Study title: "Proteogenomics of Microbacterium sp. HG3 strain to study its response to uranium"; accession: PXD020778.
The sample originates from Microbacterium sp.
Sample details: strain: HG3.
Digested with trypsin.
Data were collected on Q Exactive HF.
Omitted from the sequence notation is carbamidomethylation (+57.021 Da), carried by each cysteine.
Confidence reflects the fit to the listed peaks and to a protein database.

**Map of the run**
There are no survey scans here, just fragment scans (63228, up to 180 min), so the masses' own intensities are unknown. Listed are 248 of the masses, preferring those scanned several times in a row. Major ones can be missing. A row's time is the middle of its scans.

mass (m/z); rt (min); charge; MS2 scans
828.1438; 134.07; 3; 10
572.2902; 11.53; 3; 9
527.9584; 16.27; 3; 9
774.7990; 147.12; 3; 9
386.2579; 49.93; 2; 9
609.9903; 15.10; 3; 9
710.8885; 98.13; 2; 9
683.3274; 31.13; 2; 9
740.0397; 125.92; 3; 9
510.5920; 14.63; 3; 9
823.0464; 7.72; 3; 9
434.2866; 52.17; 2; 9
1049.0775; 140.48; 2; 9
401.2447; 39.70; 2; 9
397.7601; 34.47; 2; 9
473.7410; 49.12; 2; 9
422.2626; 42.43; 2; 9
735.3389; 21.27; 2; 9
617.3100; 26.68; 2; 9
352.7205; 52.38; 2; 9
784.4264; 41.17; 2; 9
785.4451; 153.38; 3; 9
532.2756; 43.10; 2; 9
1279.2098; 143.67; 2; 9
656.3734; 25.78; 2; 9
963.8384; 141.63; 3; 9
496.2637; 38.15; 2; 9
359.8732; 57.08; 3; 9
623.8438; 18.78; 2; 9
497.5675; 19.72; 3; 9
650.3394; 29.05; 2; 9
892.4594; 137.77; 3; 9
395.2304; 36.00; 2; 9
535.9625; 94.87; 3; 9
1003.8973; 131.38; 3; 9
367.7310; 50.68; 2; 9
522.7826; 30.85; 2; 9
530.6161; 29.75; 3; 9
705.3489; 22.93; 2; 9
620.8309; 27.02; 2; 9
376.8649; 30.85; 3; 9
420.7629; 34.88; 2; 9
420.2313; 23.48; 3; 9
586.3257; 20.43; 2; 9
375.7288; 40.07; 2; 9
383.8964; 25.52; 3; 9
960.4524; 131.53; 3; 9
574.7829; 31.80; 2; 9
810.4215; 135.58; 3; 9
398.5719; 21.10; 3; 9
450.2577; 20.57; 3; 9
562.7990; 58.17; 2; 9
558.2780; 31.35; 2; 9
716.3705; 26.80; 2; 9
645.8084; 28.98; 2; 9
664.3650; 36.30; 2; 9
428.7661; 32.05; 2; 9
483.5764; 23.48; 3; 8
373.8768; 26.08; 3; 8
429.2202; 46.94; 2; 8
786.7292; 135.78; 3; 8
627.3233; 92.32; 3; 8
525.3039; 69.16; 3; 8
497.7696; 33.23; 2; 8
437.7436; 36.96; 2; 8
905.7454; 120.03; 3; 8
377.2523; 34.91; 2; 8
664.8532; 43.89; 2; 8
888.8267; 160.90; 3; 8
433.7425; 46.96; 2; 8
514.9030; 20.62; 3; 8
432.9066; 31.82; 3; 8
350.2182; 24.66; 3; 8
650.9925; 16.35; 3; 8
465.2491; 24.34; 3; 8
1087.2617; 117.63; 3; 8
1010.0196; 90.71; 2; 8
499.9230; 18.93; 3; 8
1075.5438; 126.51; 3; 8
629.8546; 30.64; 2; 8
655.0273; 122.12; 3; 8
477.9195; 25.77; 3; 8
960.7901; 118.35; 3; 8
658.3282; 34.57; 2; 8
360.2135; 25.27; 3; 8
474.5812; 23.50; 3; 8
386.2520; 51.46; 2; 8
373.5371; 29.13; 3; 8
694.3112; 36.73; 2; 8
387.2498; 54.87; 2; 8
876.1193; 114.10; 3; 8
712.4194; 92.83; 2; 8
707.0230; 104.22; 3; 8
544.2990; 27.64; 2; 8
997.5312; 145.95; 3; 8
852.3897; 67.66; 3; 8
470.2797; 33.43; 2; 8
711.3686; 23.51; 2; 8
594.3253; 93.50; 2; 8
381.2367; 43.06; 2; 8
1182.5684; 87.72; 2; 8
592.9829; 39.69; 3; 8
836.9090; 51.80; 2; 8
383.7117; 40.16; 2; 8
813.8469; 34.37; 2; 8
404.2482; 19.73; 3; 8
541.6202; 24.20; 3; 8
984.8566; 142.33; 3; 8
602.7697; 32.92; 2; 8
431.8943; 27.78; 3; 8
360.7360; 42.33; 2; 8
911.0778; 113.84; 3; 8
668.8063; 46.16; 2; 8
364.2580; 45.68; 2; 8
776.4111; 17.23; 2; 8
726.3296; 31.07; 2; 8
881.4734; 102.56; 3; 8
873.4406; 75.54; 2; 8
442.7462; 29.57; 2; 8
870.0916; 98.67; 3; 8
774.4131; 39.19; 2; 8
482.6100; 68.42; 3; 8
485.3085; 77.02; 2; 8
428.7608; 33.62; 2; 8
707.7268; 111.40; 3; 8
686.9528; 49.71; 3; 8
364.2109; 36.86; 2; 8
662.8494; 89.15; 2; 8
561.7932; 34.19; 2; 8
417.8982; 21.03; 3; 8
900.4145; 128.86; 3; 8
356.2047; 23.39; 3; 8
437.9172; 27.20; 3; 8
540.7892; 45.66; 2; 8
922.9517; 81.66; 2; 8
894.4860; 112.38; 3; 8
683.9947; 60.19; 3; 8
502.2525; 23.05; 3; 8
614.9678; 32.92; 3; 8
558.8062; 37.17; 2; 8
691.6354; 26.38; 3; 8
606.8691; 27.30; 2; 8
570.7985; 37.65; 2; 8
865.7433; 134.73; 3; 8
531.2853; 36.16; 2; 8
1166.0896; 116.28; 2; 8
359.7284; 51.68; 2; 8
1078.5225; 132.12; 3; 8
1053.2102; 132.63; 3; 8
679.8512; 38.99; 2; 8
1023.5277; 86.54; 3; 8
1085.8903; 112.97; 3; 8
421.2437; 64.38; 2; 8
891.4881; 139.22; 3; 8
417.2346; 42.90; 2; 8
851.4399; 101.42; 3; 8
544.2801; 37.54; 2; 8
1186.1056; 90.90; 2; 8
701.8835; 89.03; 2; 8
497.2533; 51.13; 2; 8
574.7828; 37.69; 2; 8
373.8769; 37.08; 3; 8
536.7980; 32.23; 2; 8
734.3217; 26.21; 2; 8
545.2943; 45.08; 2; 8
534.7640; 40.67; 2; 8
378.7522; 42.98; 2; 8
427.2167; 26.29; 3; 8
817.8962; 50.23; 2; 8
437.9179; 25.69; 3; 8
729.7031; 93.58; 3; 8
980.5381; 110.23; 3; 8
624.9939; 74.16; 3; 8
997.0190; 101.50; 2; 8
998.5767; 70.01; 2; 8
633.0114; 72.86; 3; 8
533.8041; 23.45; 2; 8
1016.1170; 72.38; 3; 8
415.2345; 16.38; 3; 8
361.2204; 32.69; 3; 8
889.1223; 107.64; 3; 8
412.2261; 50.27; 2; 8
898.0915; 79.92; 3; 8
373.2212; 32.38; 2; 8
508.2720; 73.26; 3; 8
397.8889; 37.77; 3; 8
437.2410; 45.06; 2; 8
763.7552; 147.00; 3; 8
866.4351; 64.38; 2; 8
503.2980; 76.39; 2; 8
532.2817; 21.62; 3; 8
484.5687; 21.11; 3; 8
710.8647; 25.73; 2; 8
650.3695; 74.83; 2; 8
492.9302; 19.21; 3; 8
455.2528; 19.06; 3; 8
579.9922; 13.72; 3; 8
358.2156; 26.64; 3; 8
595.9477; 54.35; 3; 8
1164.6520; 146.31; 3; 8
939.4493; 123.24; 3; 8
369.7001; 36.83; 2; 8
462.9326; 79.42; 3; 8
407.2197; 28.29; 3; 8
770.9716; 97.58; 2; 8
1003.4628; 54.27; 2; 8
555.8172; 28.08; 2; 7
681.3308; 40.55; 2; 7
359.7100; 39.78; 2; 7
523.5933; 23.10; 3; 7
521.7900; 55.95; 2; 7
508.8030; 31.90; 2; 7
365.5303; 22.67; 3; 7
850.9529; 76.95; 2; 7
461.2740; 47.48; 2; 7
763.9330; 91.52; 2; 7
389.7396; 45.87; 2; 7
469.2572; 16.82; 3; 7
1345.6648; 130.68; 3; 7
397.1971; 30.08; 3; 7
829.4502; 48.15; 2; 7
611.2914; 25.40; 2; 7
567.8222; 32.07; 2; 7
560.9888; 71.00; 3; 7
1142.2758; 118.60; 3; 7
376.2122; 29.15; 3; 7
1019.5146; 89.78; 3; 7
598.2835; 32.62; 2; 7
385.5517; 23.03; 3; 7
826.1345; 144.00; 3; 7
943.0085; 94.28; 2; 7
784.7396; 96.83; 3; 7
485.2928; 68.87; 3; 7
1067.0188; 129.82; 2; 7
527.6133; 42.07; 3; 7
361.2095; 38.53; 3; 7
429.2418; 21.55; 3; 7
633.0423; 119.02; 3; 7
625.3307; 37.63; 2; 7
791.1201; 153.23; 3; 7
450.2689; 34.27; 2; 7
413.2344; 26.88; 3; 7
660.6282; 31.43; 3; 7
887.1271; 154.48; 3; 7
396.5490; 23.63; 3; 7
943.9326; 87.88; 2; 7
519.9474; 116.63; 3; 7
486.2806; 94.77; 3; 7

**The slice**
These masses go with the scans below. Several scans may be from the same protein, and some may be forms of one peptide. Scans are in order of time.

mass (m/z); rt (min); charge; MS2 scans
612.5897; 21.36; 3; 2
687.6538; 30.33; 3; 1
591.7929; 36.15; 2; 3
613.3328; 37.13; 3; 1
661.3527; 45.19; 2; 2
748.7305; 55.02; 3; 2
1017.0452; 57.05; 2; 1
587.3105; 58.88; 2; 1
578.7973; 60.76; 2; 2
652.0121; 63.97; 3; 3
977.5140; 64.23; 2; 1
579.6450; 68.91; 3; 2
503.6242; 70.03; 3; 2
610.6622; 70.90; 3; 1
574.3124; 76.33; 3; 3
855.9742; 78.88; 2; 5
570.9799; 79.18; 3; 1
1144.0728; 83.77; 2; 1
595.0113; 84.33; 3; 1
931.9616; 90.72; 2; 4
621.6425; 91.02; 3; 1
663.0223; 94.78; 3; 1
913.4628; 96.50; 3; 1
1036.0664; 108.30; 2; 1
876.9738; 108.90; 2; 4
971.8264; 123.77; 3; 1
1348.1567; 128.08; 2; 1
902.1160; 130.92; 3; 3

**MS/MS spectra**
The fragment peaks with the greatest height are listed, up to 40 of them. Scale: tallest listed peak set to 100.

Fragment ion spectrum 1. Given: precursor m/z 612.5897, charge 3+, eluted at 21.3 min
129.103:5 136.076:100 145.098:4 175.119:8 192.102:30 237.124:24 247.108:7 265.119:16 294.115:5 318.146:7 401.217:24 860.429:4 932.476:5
Candidates, best first:
  YTATYYDASM[+15.9949]HDPER [60%]
From: Glycerol-3-phosphate dehydrogenase (MLI01_07490, A0A4Y4B6K1, Microbacterium maritypicum), if the peptide is right
Assignments: 136.076 [Imm-Y], 192.102 [y3-H2O²⁺], 401.217 [y3], 237.124 [a2], 265.119 [b2], 175.119 [y1], 318.146 [b3-H2O], 247.108 [b2-H2O]

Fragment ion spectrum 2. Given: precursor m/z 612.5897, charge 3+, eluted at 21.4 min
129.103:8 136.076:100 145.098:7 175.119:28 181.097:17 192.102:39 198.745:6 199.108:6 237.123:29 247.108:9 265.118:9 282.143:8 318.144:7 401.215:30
Candidates, best first:
  YTATYYDASM[+15.9949]HDPER [60%]
From: Glycerol-3-phosphate dehydrogenase (MLI01_07490, A0A4Y4B6K1, Microbacterium maritypicum), if the peptide is right
Assignments: 136.076 [Imm-Y], 192.102 [y3-H2O²⁺], 401.215 [y3], 237.123 [a2], 175.119 [y1], 247.108 [b2-H2O], 265.118 [b2], 318.144 [b3-H2O]

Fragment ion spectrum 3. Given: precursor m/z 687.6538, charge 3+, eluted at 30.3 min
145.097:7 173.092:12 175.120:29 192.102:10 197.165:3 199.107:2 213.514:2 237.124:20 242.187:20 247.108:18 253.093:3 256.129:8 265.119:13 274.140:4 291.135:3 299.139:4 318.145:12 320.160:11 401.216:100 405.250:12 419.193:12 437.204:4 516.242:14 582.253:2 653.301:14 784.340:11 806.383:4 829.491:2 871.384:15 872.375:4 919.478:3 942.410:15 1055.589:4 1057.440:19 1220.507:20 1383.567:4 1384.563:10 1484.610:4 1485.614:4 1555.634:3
Candidates, best first:
  IKYTATYYDASMHDPER [99%]
From: Glycerol-3-phosphate dehydrogenase (MLI01_07490, A0A4Y4B6K1, Microbacterium maritypicum)
Assignments: 401.216 [y3], 175.120 [y1], 242.187 [b2], 1220.507 [y10], 237.124 [YT-CO internal], 1057.440 [y9], 247.108 [YT-H2O internal], 942.410 [y8], 871.384 [y7], 516.242 [y4], 653.301 [y5], 265.119 [YT internal], 405.250 [b3], 318.145 [y5-H2O²⁺], 173.092 [TA internal], 784.340 [y6], 256.129 [TAT-H2O internal], 145.097 [TA-CO internal], 1383.567 [y11], 437.204 [YTAT internal], 1485.614 [y12 iso1], 274.140 [TAT internal], 1484.610 [y12], 253.093 [HD internal], 1555.634 [y13]

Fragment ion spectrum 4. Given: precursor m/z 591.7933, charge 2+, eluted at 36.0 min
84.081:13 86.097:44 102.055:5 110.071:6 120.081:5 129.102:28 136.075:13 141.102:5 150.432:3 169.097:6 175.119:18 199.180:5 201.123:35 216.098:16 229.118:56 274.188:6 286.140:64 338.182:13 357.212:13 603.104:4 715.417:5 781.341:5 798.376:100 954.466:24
Candidates, best first:
  VEGVPAYEYR [99%]
From: Methyltransferase (MLI01_01800, A0A4Y4B0F7, Microbacterium maritypicum)
Assignments: 798.376 [y6], 286.140 [b3], 229.118 [b2], 201.123 [a2], 954.466 [y8], 175.119 [y1], 136.075 [Imm-Y], 338.182 [y2], 169.097 [PA internal], 141.102 [PA-CO internal], 102.055 [Imm-E]

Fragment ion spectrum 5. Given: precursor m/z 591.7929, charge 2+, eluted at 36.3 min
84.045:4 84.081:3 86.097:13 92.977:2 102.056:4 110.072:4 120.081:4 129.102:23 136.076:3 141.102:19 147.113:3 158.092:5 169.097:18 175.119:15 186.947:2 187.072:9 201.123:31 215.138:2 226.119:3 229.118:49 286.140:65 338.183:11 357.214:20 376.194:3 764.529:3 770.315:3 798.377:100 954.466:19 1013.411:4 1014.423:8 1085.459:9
The same precursor as scan 4 and at about the same time. Shared peaks include that scan's b2, b3, y1, y2, y6 and y8.
Candidates, best first:
  VEGVPAYEYR [99%]
From: Methyltransferase (MLI01_01800, A0A4Y4B0F7, Microbacterium maritypicum)
Assignments: 798.377 [y6], 286.140 [b3], 229.118 [b2], 201.123 [a2], 954.466 [y8], 141.102 [PA-CO internal], 169.097 [PA internal], 175.119 [y1], 338.183 [y2], 187.072 [EG internal], 158.092 [y1-NH3], 84.045 [Imm-E-H2O], 102.056 [Imm-E], 136.076 [Imm-Y]

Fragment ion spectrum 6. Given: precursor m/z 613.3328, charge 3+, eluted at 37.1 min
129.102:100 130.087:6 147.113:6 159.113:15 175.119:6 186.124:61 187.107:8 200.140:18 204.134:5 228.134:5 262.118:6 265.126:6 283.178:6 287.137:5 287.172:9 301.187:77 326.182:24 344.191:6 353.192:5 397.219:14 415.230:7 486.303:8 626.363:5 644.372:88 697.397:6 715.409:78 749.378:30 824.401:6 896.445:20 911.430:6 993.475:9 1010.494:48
Candidates, best first:
  VSDKTAFFNIAGTGKPGK [99%]
From: Phosphate ABC transporter ATP-binding protein PstB (pstB, A0ACD4B3Y7, Microbacterium maritypicum)
Assignments: 129.102 [y1-H2O], 644.372 [y7], 715.409 [y8], 301.187 [y3], 186.124 [y2-H2O], 1010.494 [b9], 749.378 [b7], 896.445 [b8], 200.140 [NI-CO internal], 159.113 [a2], 287.172 [TGK internal], 993.475 [b9-NH3], 486.303 [y5], 187.107 [b2], 262.118 [FN internal], 697.397 [y8-H2O], 283.178 [y3-H2O], 147.113 [y1], 130.087 [y1-NH3], 344.191 [GTGK internal], 626.363 [y7-H2O], 204.134 [y2], 287.137 [AGTG internal], 228.134 [NI internal]

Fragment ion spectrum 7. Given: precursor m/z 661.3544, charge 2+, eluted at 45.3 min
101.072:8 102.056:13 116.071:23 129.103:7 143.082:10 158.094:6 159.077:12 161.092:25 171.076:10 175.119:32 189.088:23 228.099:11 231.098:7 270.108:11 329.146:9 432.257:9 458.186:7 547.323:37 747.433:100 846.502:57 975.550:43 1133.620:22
Candidates, best first:
  STGTEVSISTLAR [99%]
From: DUF4143 domain-containing protein (PWF71_00965, A0AAJ5VBN4, Microbacterium maritypicum)
Assignments: 747.433 [y7], 846.502 [y8], 975.550 [y9], 547.323 [y5], 175.119 [y1], 161.092 [a2], 189.088 [b2], 1133.620 [y11], 102.056 [Imm-E], 159.077 [TG internal], 228.099 [b3-H2O], 171.076 [b2-H2O], 329.146 [b4-H2O], 458.186 [b5-H2O], 231.098 [TE internal], 158.094 [y1-NH3]

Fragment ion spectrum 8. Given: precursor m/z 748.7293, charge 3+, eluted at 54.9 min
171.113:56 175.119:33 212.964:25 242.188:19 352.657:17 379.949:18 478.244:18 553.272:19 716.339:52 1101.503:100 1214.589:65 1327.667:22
Candidates, best first:
  GILKPGDHVLLGNDVYGGTYR [90%]
Assignments: 1101.503 [y10], 1214.589 [y11], 171.113 [b2], 716.339 [y6], 175.119 [y1], 1327.667 [y12], 242.188 [LK internal], 553.272 [y5], 478.244 [y4-H2O]

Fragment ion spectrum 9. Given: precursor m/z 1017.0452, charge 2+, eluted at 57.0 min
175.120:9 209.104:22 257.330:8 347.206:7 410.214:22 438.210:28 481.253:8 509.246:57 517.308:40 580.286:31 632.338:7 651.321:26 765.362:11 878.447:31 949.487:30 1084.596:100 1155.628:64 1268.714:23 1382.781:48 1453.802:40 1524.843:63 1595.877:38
Candidates, best first:
  ATQHAAANLAPLEIDAVTAR [99%]
Assignments: 1084.596 [y10], 1155.628 [y11], 1524.843 [y15], 509.246 [b5], 1382.781 [y13], 1453.802 [y14], 517.308 [y5], 1595.877 [y16], 878.447 [b9], 580.286 [b6], 949.487 [b10], 438.210 [b4], 651.321 [b7], 1268.714 [y12], 410.214 [a4], 209.104 [HA internal], 765.362 [b8], 175.120 [y1], 481.253 [a5], 347.206 [y3], 632.338 [y6]

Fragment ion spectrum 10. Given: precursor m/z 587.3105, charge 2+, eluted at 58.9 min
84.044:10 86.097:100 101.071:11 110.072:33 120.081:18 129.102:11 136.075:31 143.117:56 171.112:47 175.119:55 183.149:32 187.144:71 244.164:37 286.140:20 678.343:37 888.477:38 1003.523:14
Candidates, best first:
  VADPISEAFPK [90%]
Assignments: 86.097 [Imm-L/I], 143.117 [a2], 171.112 [b2], 888.477 [y8], 244.164 [y2], 678.343 [y6], 286.140 [b3], 120.081 [Imm-F], 129.102 [y1-H2O], 84.044 [Imm-E-H2O]

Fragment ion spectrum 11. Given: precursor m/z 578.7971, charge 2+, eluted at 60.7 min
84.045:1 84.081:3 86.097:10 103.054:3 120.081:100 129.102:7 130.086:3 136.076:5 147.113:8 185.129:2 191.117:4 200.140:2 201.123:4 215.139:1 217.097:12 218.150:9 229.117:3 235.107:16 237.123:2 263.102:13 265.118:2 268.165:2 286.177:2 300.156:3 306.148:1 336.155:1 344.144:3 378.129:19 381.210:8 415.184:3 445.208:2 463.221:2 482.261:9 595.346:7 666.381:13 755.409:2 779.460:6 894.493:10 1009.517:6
Candidates, best first:
  FDDLALTYAK [99%]
Assignments: 120.081 [Imm-F], 378.129 [b3], 235.107 [a2], 666.381 [y6], 263.102 [b2], 894.493 [y8], 86.097 [Imm-L/I], 218.150 [y2], 482.261 [y4], 147.113 [y1], 381.210 [y3], 595.346 [y5], 129.102 [y1-H2O], 1009.517 [y9], 779.460 [y7], 136.076 [Imm-Y], 201.123 [y2-NH3], 130.086 [y1-NH3], 84.081 [Imm-K-NH3], 300.156 [DLA internal], 344.144 [DDL internal], 229.117 [DL internal], 415.184 [DDLA internal], 286.177 [ALT internal], 268.165 [ALT-H2O internal], 185.129 [LA internal], 200.140 [y2-H2O], 237.123 [TY-CO internal], 265.118 [TY internal], 215.139 [LT internal], 336.155 [TYA internal]

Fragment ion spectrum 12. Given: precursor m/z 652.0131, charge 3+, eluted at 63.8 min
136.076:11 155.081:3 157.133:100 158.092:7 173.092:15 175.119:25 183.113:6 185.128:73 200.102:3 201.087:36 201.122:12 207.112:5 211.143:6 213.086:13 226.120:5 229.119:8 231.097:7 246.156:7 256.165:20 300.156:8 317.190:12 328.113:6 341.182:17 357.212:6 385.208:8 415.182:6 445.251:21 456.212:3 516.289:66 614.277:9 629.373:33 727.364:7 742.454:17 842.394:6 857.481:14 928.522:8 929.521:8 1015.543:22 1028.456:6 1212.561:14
Candidates, best first:
  ALAEVDPDKSADLLAQAAR [99%]
Assignments: 157.133 [a2], 185.128 [b2], 516.289 [y5], 201.087 [AE internal], 629.373 [y6], 175.119 [y1], 1015.543 [y10], 445.251 [y4], 256.165 [b3], 742.454 [y7], 341.182 [PDK internal], 173.092 [AE-CO internal], 1212.561 [b12], 857.481 [y8], 213.086 [DP internal], 201.122 [EV-CO internal], 317.190 [y3], 614.277 [PDKSAD internal], 229.119 [EV internal], 300.156 [AEV internal], 385.208 [b4], 929.521 [y9 iso1], 928.522 [y9], 246.156 [y2], 727.364 [y14-NH3²⁺], 158.092 [y1-NH3], 357.212 [a4], 415.182 [AEVD internal], 328.113 [DPD internal], 456.212 [DPDK internal], 200.102 [AQ internal]

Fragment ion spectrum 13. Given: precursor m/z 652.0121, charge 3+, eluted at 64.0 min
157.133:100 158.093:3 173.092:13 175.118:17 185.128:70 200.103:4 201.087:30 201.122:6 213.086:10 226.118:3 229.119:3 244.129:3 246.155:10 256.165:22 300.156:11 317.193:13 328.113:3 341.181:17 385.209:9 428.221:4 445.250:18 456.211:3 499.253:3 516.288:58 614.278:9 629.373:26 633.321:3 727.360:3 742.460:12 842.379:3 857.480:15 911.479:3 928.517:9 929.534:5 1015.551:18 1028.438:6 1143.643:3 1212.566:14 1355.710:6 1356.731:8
The same precursor as scan 12 and at about the same time. Recurring here: scan 12's y3, y4, y5, y6, y7, y8, y9 and y10.
Candidates, best first:
  ALAEVDPDKSADLLAQAAR [99%]
Assignments: 157.133 [a2], 185.128 [b2], 516.288 [y5], 201.087 [AE internal], 629.373 [y6], 256.165 [b3], 1015.551 [y10], 445.250 [y4], 175.118 [y1], 341.181 [PDK internal], 857.480 [y8], 1212.566 [b12], 317.193 [y3], 173.092 [AE-CO internal], 742.460 [y7], 300.156 [AEV internal], 213.086 [DP internal], 246.155 [y2], 385.209 [b4], 614.278 [PDKSAD internal], 928.517 [y9], 201.122 [EV-CO internal], 1355.710 [y13], 200.103 [AQ internal], 428.221 [y4-NH3], 1143.643 [y11], 229.119 [EV internal], 456.211 [DPDK internal], 158.093 [y1-NH3], 499.253 [PDKSA internal], 328.113 [DPD internal], 244.129 [DK internal], 727.360 [y14-NH3²⁺]

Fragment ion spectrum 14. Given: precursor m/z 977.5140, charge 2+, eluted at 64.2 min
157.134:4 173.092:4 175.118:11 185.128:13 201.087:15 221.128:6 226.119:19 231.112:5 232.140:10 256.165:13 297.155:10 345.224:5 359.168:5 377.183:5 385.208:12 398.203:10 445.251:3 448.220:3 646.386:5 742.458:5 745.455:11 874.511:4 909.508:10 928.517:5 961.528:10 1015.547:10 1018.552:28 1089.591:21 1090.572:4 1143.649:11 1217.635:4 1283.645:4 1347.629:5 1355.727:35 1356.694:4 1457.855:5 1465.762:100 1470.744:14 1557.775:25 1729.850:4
Same neutral mass as scan 13, in a different charge state and at about the same time. The peaks in common include that scan's b4, y1, y4, y7, y9, y10, y11 and y13.
Candidates, best first:
  ALAEVDPDKSADLLAQAAR [99%]
Assignments: 1355.727 [y13], 1470.744 [y14], 185.128 [b2], 256.165 [b3], 385.208 [b4], 175.118 [y1], 1143.649 [y11], 1015.547 [y10], 742.458 [y7], 928.517 [y9], 157.134 [a2], 445.251 [y4]

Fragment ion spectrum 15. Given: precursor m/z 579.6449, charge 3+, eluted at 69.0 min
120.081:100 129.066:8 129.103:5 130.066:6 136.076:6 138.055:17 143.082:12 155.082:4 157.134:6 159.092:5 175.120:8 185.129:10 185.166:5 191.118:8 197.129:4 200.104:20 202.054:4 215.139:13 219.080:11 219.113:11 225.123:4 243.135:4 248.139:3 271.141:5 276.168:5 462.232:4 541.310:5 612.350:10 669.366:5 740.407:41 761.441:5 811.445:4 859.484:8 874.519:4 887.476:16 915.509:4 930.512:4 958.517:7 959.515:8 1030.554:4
Candidates, best first:
  AM[+15.9949]LPFRVPAYIGETR [90%]
From: Aminoglycoside phosphotransferase domain-containing protein (MLI01_17330, A0A4Y4B521, Microbacterium maritypicum)
Assignments: 120.081 [Imm-F], 219.080 [b2], 175.120 [y1], 136.076 [Imm-Y], 276.168 [y2], 155.082 [b2-CH4SO], 462.232 [y4]

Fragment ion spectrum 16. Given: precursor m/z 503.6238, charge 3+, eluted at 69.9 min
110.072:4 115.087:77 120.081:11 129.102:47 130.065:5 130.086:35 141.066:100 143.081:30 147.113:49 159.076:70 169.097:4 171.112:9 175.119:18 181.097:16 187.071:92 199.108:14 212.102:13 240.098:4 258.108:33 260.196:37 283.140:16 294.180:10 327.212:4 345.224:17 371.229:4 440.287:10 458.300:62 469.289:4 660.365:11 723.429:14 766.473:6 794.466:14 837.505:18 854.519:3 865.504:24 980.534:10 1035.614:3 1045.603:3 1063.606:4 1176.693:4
Candidates, best first:
  ADAAGLRPWIPTLK [90%]
Assignments: 187.071 [b2], 115.087 [AA-CO internal], 159.076 [a2], 458.300 [y4], 147.113 [y1], 129.102 [y1-H2O], 260.196 [y2], 130.086 [y1-NH3], 258.108 [b3], 143.081 [AA internal], 181.097 [PT-H2O internal], 199.108 [PT internal], 440.287 [y4-H2O], 171.112 [GL internal], 240.098 [b3-H2O], 327.212 [GLR internal], 854.519 [y7]

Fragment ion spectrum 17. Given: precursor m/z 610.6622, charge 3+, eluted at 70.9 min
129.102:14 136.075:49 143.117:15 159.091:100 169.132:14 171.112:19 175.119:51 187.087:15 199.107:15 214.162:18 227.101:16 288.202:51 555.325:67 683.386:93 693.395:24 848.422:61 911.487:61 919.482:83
Candidates, best first:
  RVLADAGIDPEYLELR [90%]
Assignments: 683.386 [b7], 919.482 [y7], 555.325 [b5], 911.487 [b9], 288.202 [y2], 175.119 [y1], 136.075 [Imm-Y], 693.395 [y5], 171.112 [GI internal], 227.101 [PE internal], 199.107 [PE-CO internal], 143.117 [GI-CO internal]

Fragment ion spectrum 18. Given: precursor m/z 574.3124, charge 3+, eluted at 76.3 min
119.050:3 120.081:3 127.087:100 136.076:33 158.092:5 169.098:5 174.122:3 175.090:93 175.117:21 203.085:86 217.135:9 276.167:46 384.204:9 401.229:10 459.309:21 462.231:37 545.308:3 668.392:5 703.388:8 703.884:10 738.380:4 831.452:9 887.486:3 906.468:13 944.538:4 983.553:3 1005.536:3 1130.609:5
Relative to scan 15, the neutral mass is about 16.00 Da lighter. The peaks in common include that scan's y1, y2 and y4. Shifted by that mass: that scan's b2 to 203.085.
Candidates, best first:
  AMLPFRVPAYIGETR [99%]
From: Aminoglycoside phosphotransferase domain-containing protein (MLI01_17330, A0A4Y4B521, Microbacterium maritypicum)
Assignments: 175.090 [a2], 203.085 [b2], 276.167 [y2], 462.231 [y4], 136.076 [Imm-Y], 175.117 [y1], 906.468 [y8], 703.884 [y12²⁺ iso1], 401.229 [PFR internal], 703.388 [y12²⁺], 158.092 [y1-NH3], 668.392 [PFRVPA internal], 169.098 [PA internal], 738.380 [y6], 983.553 [b9], 1005.536 [y9], 120.081 [Imm-F]

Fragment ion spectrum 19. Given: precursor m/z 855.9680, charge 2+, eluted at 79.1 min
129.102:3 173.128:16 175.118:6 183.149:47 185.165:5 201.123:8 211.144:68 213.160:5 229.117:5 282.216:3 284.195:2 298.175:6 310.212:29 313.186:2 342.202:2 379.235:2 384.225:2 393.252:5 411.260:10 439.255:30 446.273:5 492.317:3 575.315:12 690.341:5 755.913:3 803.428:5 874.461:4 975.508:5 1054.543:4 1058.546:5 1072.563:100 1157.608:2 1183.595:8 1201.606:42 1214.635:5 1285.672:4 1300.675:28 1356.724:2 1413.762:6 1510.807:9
Candidates, best first:
  SIPLVEPTALDEGTLR [98%]
Assignments: 1072.563 [y10], 211.144 [IP internal], 183.149 [IP-CO internal], 1201.606 [y11], 439.255 [PLVE internal], 310.212 [PLV internal], 1300.675 [y12], 173.128 [a2], 575.315 [y5], 411.260 [b4], 1510.807 [y14], 201.123 [b2], 1183.595 [y11-H2O], 175.118 [y1], 298.175 [b3], 1413.762 [y13], 229.117 [VE internal], 975.508 [y9], 393.252 [b4-H2O], 690.341 [y6], 446.273 [y4], 803.428 [y7], 874.461 [y8], 1054.543 [y10-H2O], 492.317 [b5-H2O], 755.913 [y14²⁺], 342.202 [LVE internal]
Likely interfering peptide: VIAAAAGVDIDVLQAER, 2+, precursor 855.98. Ions: 213.160 [b2], 284.195 [b3], 1058.546 [y9], 1157.608 [y10], 1214.635 [y11], 1285.672 [y12]

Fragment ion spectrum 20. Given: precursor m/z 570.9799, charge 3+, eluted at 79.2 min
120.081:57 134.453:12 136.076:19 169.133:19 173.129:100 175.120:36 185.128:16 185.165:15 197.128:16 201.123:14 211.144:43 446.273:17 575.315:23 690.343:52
Same neutral mass as scan 19, at another charge and at about the same time. Recurring here: that scan's b2, y1, y4, y5 and y6.
Candidates, best first:
  SIPLVEPTALDEGTLR [85%]
Assignments: 173.129 [a2], 690.343 [y6], 211.144 [IP internal], 175.120 [y1], 575.315 [y5], 446.273 [y4], 185.128 [AL internal], 201.123 [b2]

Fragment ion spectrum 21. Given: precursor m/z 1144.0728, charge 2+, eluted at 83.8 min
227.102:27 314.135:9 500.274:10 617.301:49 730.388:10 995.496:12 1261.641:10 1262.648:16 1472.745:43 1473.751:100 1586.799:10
Candidates, best first:
  WTPESTLPNPAVYTLPGSSNR [60%]
Assignments: 617.301 [y6], 1472.745 [y14], 1261.641 [y12], 730.388 [y7], 314.135 [PES internal]

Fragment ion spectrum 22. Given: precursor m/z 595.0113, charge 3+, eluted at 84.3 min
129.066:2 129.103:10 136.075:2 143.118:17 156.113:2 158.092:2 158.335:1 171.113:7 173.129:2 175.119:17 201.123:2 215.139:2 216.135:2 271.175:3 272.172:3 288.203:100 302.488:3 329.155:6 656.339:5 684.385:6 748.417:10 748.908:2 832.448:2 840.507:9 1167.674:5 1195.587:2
Candidates, best first:
  GIITALRDVLDRGDIR [90%]
Assignments: 288.203 [y2], 143.118 [a2], 175.119 [y1], 748.417 [b14²⁺], 171.113 [b2], 329.155 [DRG internal], 1167.674 [b11], 271.175 [y2-NH3], 158.092 [y1-NH3], 215.139 [IT internal]

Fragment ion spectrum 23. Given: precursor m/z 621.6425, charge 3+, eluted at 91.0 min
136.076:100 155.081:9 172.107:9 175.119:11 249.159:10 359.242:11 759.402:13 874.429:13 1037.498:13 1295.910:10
Candidates, best first:
  VGADDAAILYDGDLDALR [90%]
From: PfkB family carbohydrate kinase (NMQ05_03950, A0ACD4B8H0, Microbacterium maritypicum)
Assignments: 136.076 [Imm-Y], 874.429 [y8], 759.402 [y7], 1037.498 [y9], 175.119 [y1], 359.242 [y3]

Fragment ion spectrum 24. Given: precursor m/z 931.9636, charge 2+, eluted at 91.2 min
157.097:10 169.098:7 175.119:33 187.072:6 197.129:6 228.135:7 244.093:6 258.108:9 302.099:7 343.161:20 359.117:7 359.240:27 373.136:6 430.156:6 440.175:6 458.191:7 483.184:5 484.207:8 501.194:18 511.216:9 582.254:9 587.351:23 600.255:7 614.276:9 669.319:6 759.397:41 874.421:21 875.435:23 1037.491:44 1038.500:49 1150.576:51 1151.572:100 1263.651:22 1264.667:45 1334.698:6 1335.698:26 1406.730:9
Same neutral mass as scan 23, in a different charge state and at about the same time. The peaks in common include that scan's y1, y3, y7, y8 and y9.
Candidates, best first:
  VGADDAAILYDGDLDALR [99%]
From: PfkB family carbohydrate kinase (NMQ05_03950, A0ACD4B8H0, Microbacterium maritypicum)
Assignments: 1150.576 [y10], 1038.500 [y9 iso1], 1037.491 [y9], 759.397 [y7], 175.119 [y1], 359.240 [y3], 587.351 [y5], 1263.651 [y11], 874.421 [y8], 343.161 [b4], 157.097 [b2], 511.216 [b6-H2O], 582.254 [b7-H2O], 258.108 [DAA internal], 600.255 [b7], 302.099 [ADD internal], 359.117 [GADD internal], 228.135 [b3], 458.191 [b5], 1334.698 [y12], 373.136 [ADDA internal], 440.175 [b5-H2O], 244.093 [GAD internal], 187.072 [AD internal]

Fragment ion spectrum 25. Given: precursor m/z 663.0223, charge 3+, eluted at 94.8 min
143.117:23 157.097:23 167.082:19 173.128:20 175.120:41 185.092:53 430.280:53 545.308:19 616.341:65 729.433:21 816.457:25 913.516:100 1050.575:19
Candidates, best first:
  VAYEQIDALAPSIADAALR [90%]
Assignments: 913.516 [y9], 616.341 [y6], 430.280 [y4], 185.092 [PS internal], 175.120 [y1], 816.457 [y8], 157.097 [PS-CO internal], 143.117 [a2], 729.433 [y7], 545.308 [y5], 167.082 [PS-H2O internal]

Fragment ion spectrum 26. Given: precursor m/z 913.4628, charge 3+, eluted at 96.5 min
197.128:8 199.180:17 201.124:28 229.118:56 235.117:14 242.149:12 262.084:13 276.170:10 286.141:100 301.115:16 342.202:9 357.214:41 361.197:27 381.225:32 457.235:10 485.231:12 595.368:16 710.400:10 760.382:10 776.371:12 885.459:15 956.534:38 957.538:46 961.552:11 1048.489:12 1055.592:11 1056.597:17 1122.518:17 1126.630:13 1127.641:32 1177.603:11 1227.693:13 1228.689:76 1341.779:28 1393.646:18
Candidates, best first:
  VEGVPAYEYRDGGLVGDALVEQFVR [60%]
From: Methyltransferase (MLI01_01800, A0A4Y4B0F7, Microbacterium maritypicum), if the peptide is right
Assignments: 286.141 [b3], 229.118 [b2], 201.124 [a2], 1393.646 [b13], 961.552 [y8], 1177.603 [y21²⁺], 342.202 [LVE internal]
Likely interfering peptide: AIGDQLTAVFVDHGLLR, 2+, precursor 913.00. Ions: 595.368 [y5], 710.400 [y6], 956.534 [y8], 1227.693 [y11]

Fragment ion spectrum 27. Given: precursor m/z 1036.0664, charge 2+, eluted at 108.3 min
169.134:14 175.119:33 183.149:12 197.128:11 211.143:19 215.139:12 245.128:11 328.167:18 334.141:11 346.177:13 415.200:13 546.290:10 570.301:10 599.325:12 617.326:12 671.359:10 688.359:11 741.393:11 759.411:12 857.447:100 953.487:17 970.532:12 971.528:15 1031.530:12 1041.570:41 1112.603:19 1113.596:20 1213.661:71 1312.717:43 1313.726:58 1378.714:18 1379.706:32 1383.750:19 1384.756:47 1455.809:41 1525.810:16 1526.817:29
Candidates, best first:
  SPFTLAAAVTAALPGAEVTGAR [90%]
From: Aminoglycoside phosphotransferase domain-containing protein (MLI01_17330, A0A4Y4B521, Microbacterium maritypicum)
Assignments: 857.447 [y9], 1213.661 [y13], 1313.726 [y14 iso1], 1312.717 [y14], 1041.570 [y11], 175.119 [y1], 1526.817 [y17 iso1], 1112.603 [y12], 1383.750 [y15], 211.143 [LP internal], 328.167 [PFT-H2O internal], 953.487 [y10-NH3], 1525.810 [y17], 971.528 [y10 iso1], 346.177 [PFT internal], 415.200 [b4-H2O], 183.149 [LP-CO internal], 970.532 [y10], 215.139 [TL internal], 617.326 [b6], 599.325 [b6-H2O], 759.411 [b8], 245.128 [PF internal], 741.393 [b8-H2O], 197.128 [TL-H2O internal], 688.359 [b7], 546.290 [b5]

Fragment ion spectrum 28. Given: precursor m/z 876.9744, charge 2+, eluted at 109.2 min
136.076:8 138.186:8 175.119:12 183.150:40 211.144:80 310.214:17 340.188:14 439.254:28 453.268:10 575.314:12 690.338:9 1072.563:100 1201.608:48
Against scan 19, the neutral mass is about 42.01 Da heavier. The peaks in common include scan 19's y1, y5, y6, y10 and y11. Shifted by that mass: scan 19's b3 to 340.188, b4 to 453.268.
Candidates, best first:
  [+42.0106]-SIPLVEPTALDEGTLR [90%]
Assignments: 1072.563 [y10], 211.144 [IP internal], 1201.608 [y11], 183.150 [IP-CO internal], 439.254 [PLVE internal], 310.214 [PLV internal], 340.188 [b3], 575.314 [y5], 175.119 [y1], 453.268 [b4], 690.338 [y6]

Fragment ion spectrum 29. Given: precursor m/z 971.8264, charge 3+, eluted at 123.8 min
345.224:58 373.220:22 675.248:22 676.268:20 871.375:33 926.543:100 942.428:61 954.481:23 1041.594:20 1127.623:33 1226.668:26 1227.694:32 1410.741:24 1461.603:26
Candidates, best first:
  HGSMFDPVAGEAFDLIVSNPPFVITPR [90%]
From: a variant or close relative of Methyltransferase (MLI01_01800, A0A4Y4B0F7, Microbacterium maritypicum)
Assignments: 926.543 [y8], 942.428 [b9], 871.375 [b8], 1127.623 [y10], 1226.668 [y11], 1461.603 [b14], 373.220 [y3], 675.248 [b6]

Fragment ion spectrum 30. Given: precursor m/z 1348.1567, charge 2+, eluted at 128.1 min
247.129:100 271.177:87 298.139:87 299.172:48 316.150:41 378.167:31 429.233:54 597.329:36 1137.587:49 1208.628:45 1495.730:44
Candidates, best first:
  VSELPAGQGLNAATGEYVDMFGAGIID [90%]
Assignments: 247.129 [y2], 298.139 [b3-H2O], 429.233 [b4], 1137.587 [b12], 299.172 [QGL internal], 1208.628 [b13], 1495.730 [b16], 316.150 [b3], 597.329 [b6], 378.167 [YVD internal]

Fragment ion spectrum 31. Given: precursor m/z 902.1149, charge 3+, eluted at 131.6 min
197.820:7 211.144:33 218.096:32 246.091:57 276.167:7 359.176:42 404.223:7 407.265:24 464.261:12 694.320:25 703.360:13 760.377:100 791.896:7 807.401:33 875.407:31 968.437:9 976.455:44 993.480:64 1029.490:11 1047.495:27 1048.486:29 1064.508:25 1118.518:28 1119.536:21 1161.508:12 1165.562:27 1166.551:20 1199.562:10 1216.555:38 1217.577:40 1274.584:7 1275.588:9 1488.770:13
Candidates, best first:
  DGGTTPRDPAFTPLLTAWLDDFAAR [90%]
From: Methyltransferase (MLI01_01800, A0A4Y4B0F7, Microbacterium maritypicum)
Assignments: 993.480 [y8], 976.455 [y8-NH3], 1216.555 [b12], 807.401 [y7], 1047.495 [y9-NH3], 1165.562 [y10], 1064.508 [y9], 694.320 [y6], 1488.770 [y13], 464.261 [y4], 968.437 [b10]
Likely interfering peptide: NMITGAAQMDGAILVVAATDGPMAQTR, 3+, precursor 901.78. Ions: 246.091 [b2], 276.167 [y2], 359.176 [b3], 404.223 [y3], 703.360 [y6], 760.377 [y7], 875.407 [y8], 1118.518 [y11], 1161.508 [b12], 1274.584 [b13]

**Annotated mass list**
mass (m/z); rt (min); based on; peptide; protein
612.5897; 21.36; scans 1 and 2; YTATYYDASM[+15.9949]HDPER (uncertain); Glycerol-3-phosphate dehydrogenase (A0A4Y4B6K1), if the peptide is right
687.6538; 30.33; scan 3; IKYTATYYDASMHDPER; Glycerol-3-phosphate dehydrogenase (A0A4Y4B6K1)
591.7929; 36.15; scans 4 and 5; VEGVPAYEYR; Methyltransferase (A0A4Y4B0F7)
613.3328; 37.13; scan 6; VSDKTAFFNIAGTGKPGK; pstB
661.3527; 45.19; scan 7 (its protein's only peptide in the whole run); STGTEVSISTLAR; DUF4143 domain-containing protein (A0AAJ5VBN4) (rests on one peptide)
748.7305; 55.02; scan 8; GILKPGDHVLLGNDVYGGTYR; -
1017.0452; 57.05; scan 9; ATQHAAANLAPLEIDAVTAR; -
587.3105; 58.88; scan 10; VADPISEAFPK; -
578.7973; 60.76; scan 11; FDDLALTYAK; -
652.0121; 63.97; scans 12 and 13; ALAEVDPDKSADLLAQAAR; -
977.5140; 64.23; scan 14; ALAEVDPDKSADLLAQAAR; -
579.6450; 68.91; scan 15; AM[+15.9949]LPFRVPAYIGETR; Aminoglycoside phosphotransferase domain-containing protein (A0A4Y4B521)
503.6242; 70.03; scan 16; ADAAGLRPWIPTLK; -
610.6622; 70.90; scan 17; RVLADAGIDPEYLELR; -
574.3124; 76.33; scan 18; AMLPFRVPAYIGETR; Aminoglycoside phosphotransferase domain-containing protein (A0A4Y4B521)
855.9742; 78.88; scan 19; SIPLVEPTALDEGTLR; -
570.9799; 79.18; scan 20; SIPLVEPTALDEGTLR; -
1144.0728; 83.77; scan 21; WTPESTLPNPAVYTLPGSSNR (uncertain); -
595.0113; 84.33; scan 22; GIITALRDVLDRGDIR; -
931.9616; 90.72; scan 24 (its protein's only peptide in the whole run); VGADDAAILYDGDLDALR; PfkB family carbohydrate kinase (A0ACD4B8H0) (rests on one peptide)
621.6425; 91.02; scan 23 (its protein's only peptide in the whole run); VGADDAAILYDGDLDALR; PfkB family carbohydrate kinase (A0ACD4B8H0) (rests on one peptide)
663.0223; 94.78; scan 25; VAYEQIDALAPSIADAALR; -
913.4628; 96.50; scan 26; VEGVPAYEYRDGGLVGDALVEQFVR (uncertain); Methyltransferase (A0A4Y4B0F7), if the peptide is right
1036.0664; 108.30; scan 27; SPFTLAAAVTAALPGAEVTGAR; Aminoglycoside phosphotransferase domain-containing protein (A0A4Y4B521)
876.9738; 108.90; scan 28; [+42.0106]-SIPLVEPTALDEGTLR; -
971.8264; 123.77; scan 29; HGSMFDPVAGEAFDLIVSNPPFVITPR; a variant or close relative of Methyltransferase (A0A4Y4B0F7)
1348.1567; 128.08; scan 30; VSELPAGQGLNAATGEYVDMFGAGIID; -
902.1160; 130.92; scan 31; DGGTTPRDPAFTPLLTAWLDDFAAR; Methyltransferase (A0A4Y4B0F7)

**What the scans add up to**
- Scans 4, 5, 29 and 31: 3 peptides of Methyltransferase (MLI01_01800, A0A4Y4B0F7, Microbacterium maritypicum) or of its close relatives. Scan 26 may belong here too.
- Scans 15, 18 and 27: 2 peptides of Aminoglycoside phosphotransferase domain-containing protein (MLI01_17330, A0A4Y4B521, Microbacterium maritypicum). These scans cover residues 28-49 and 102-116 of its 477 residues.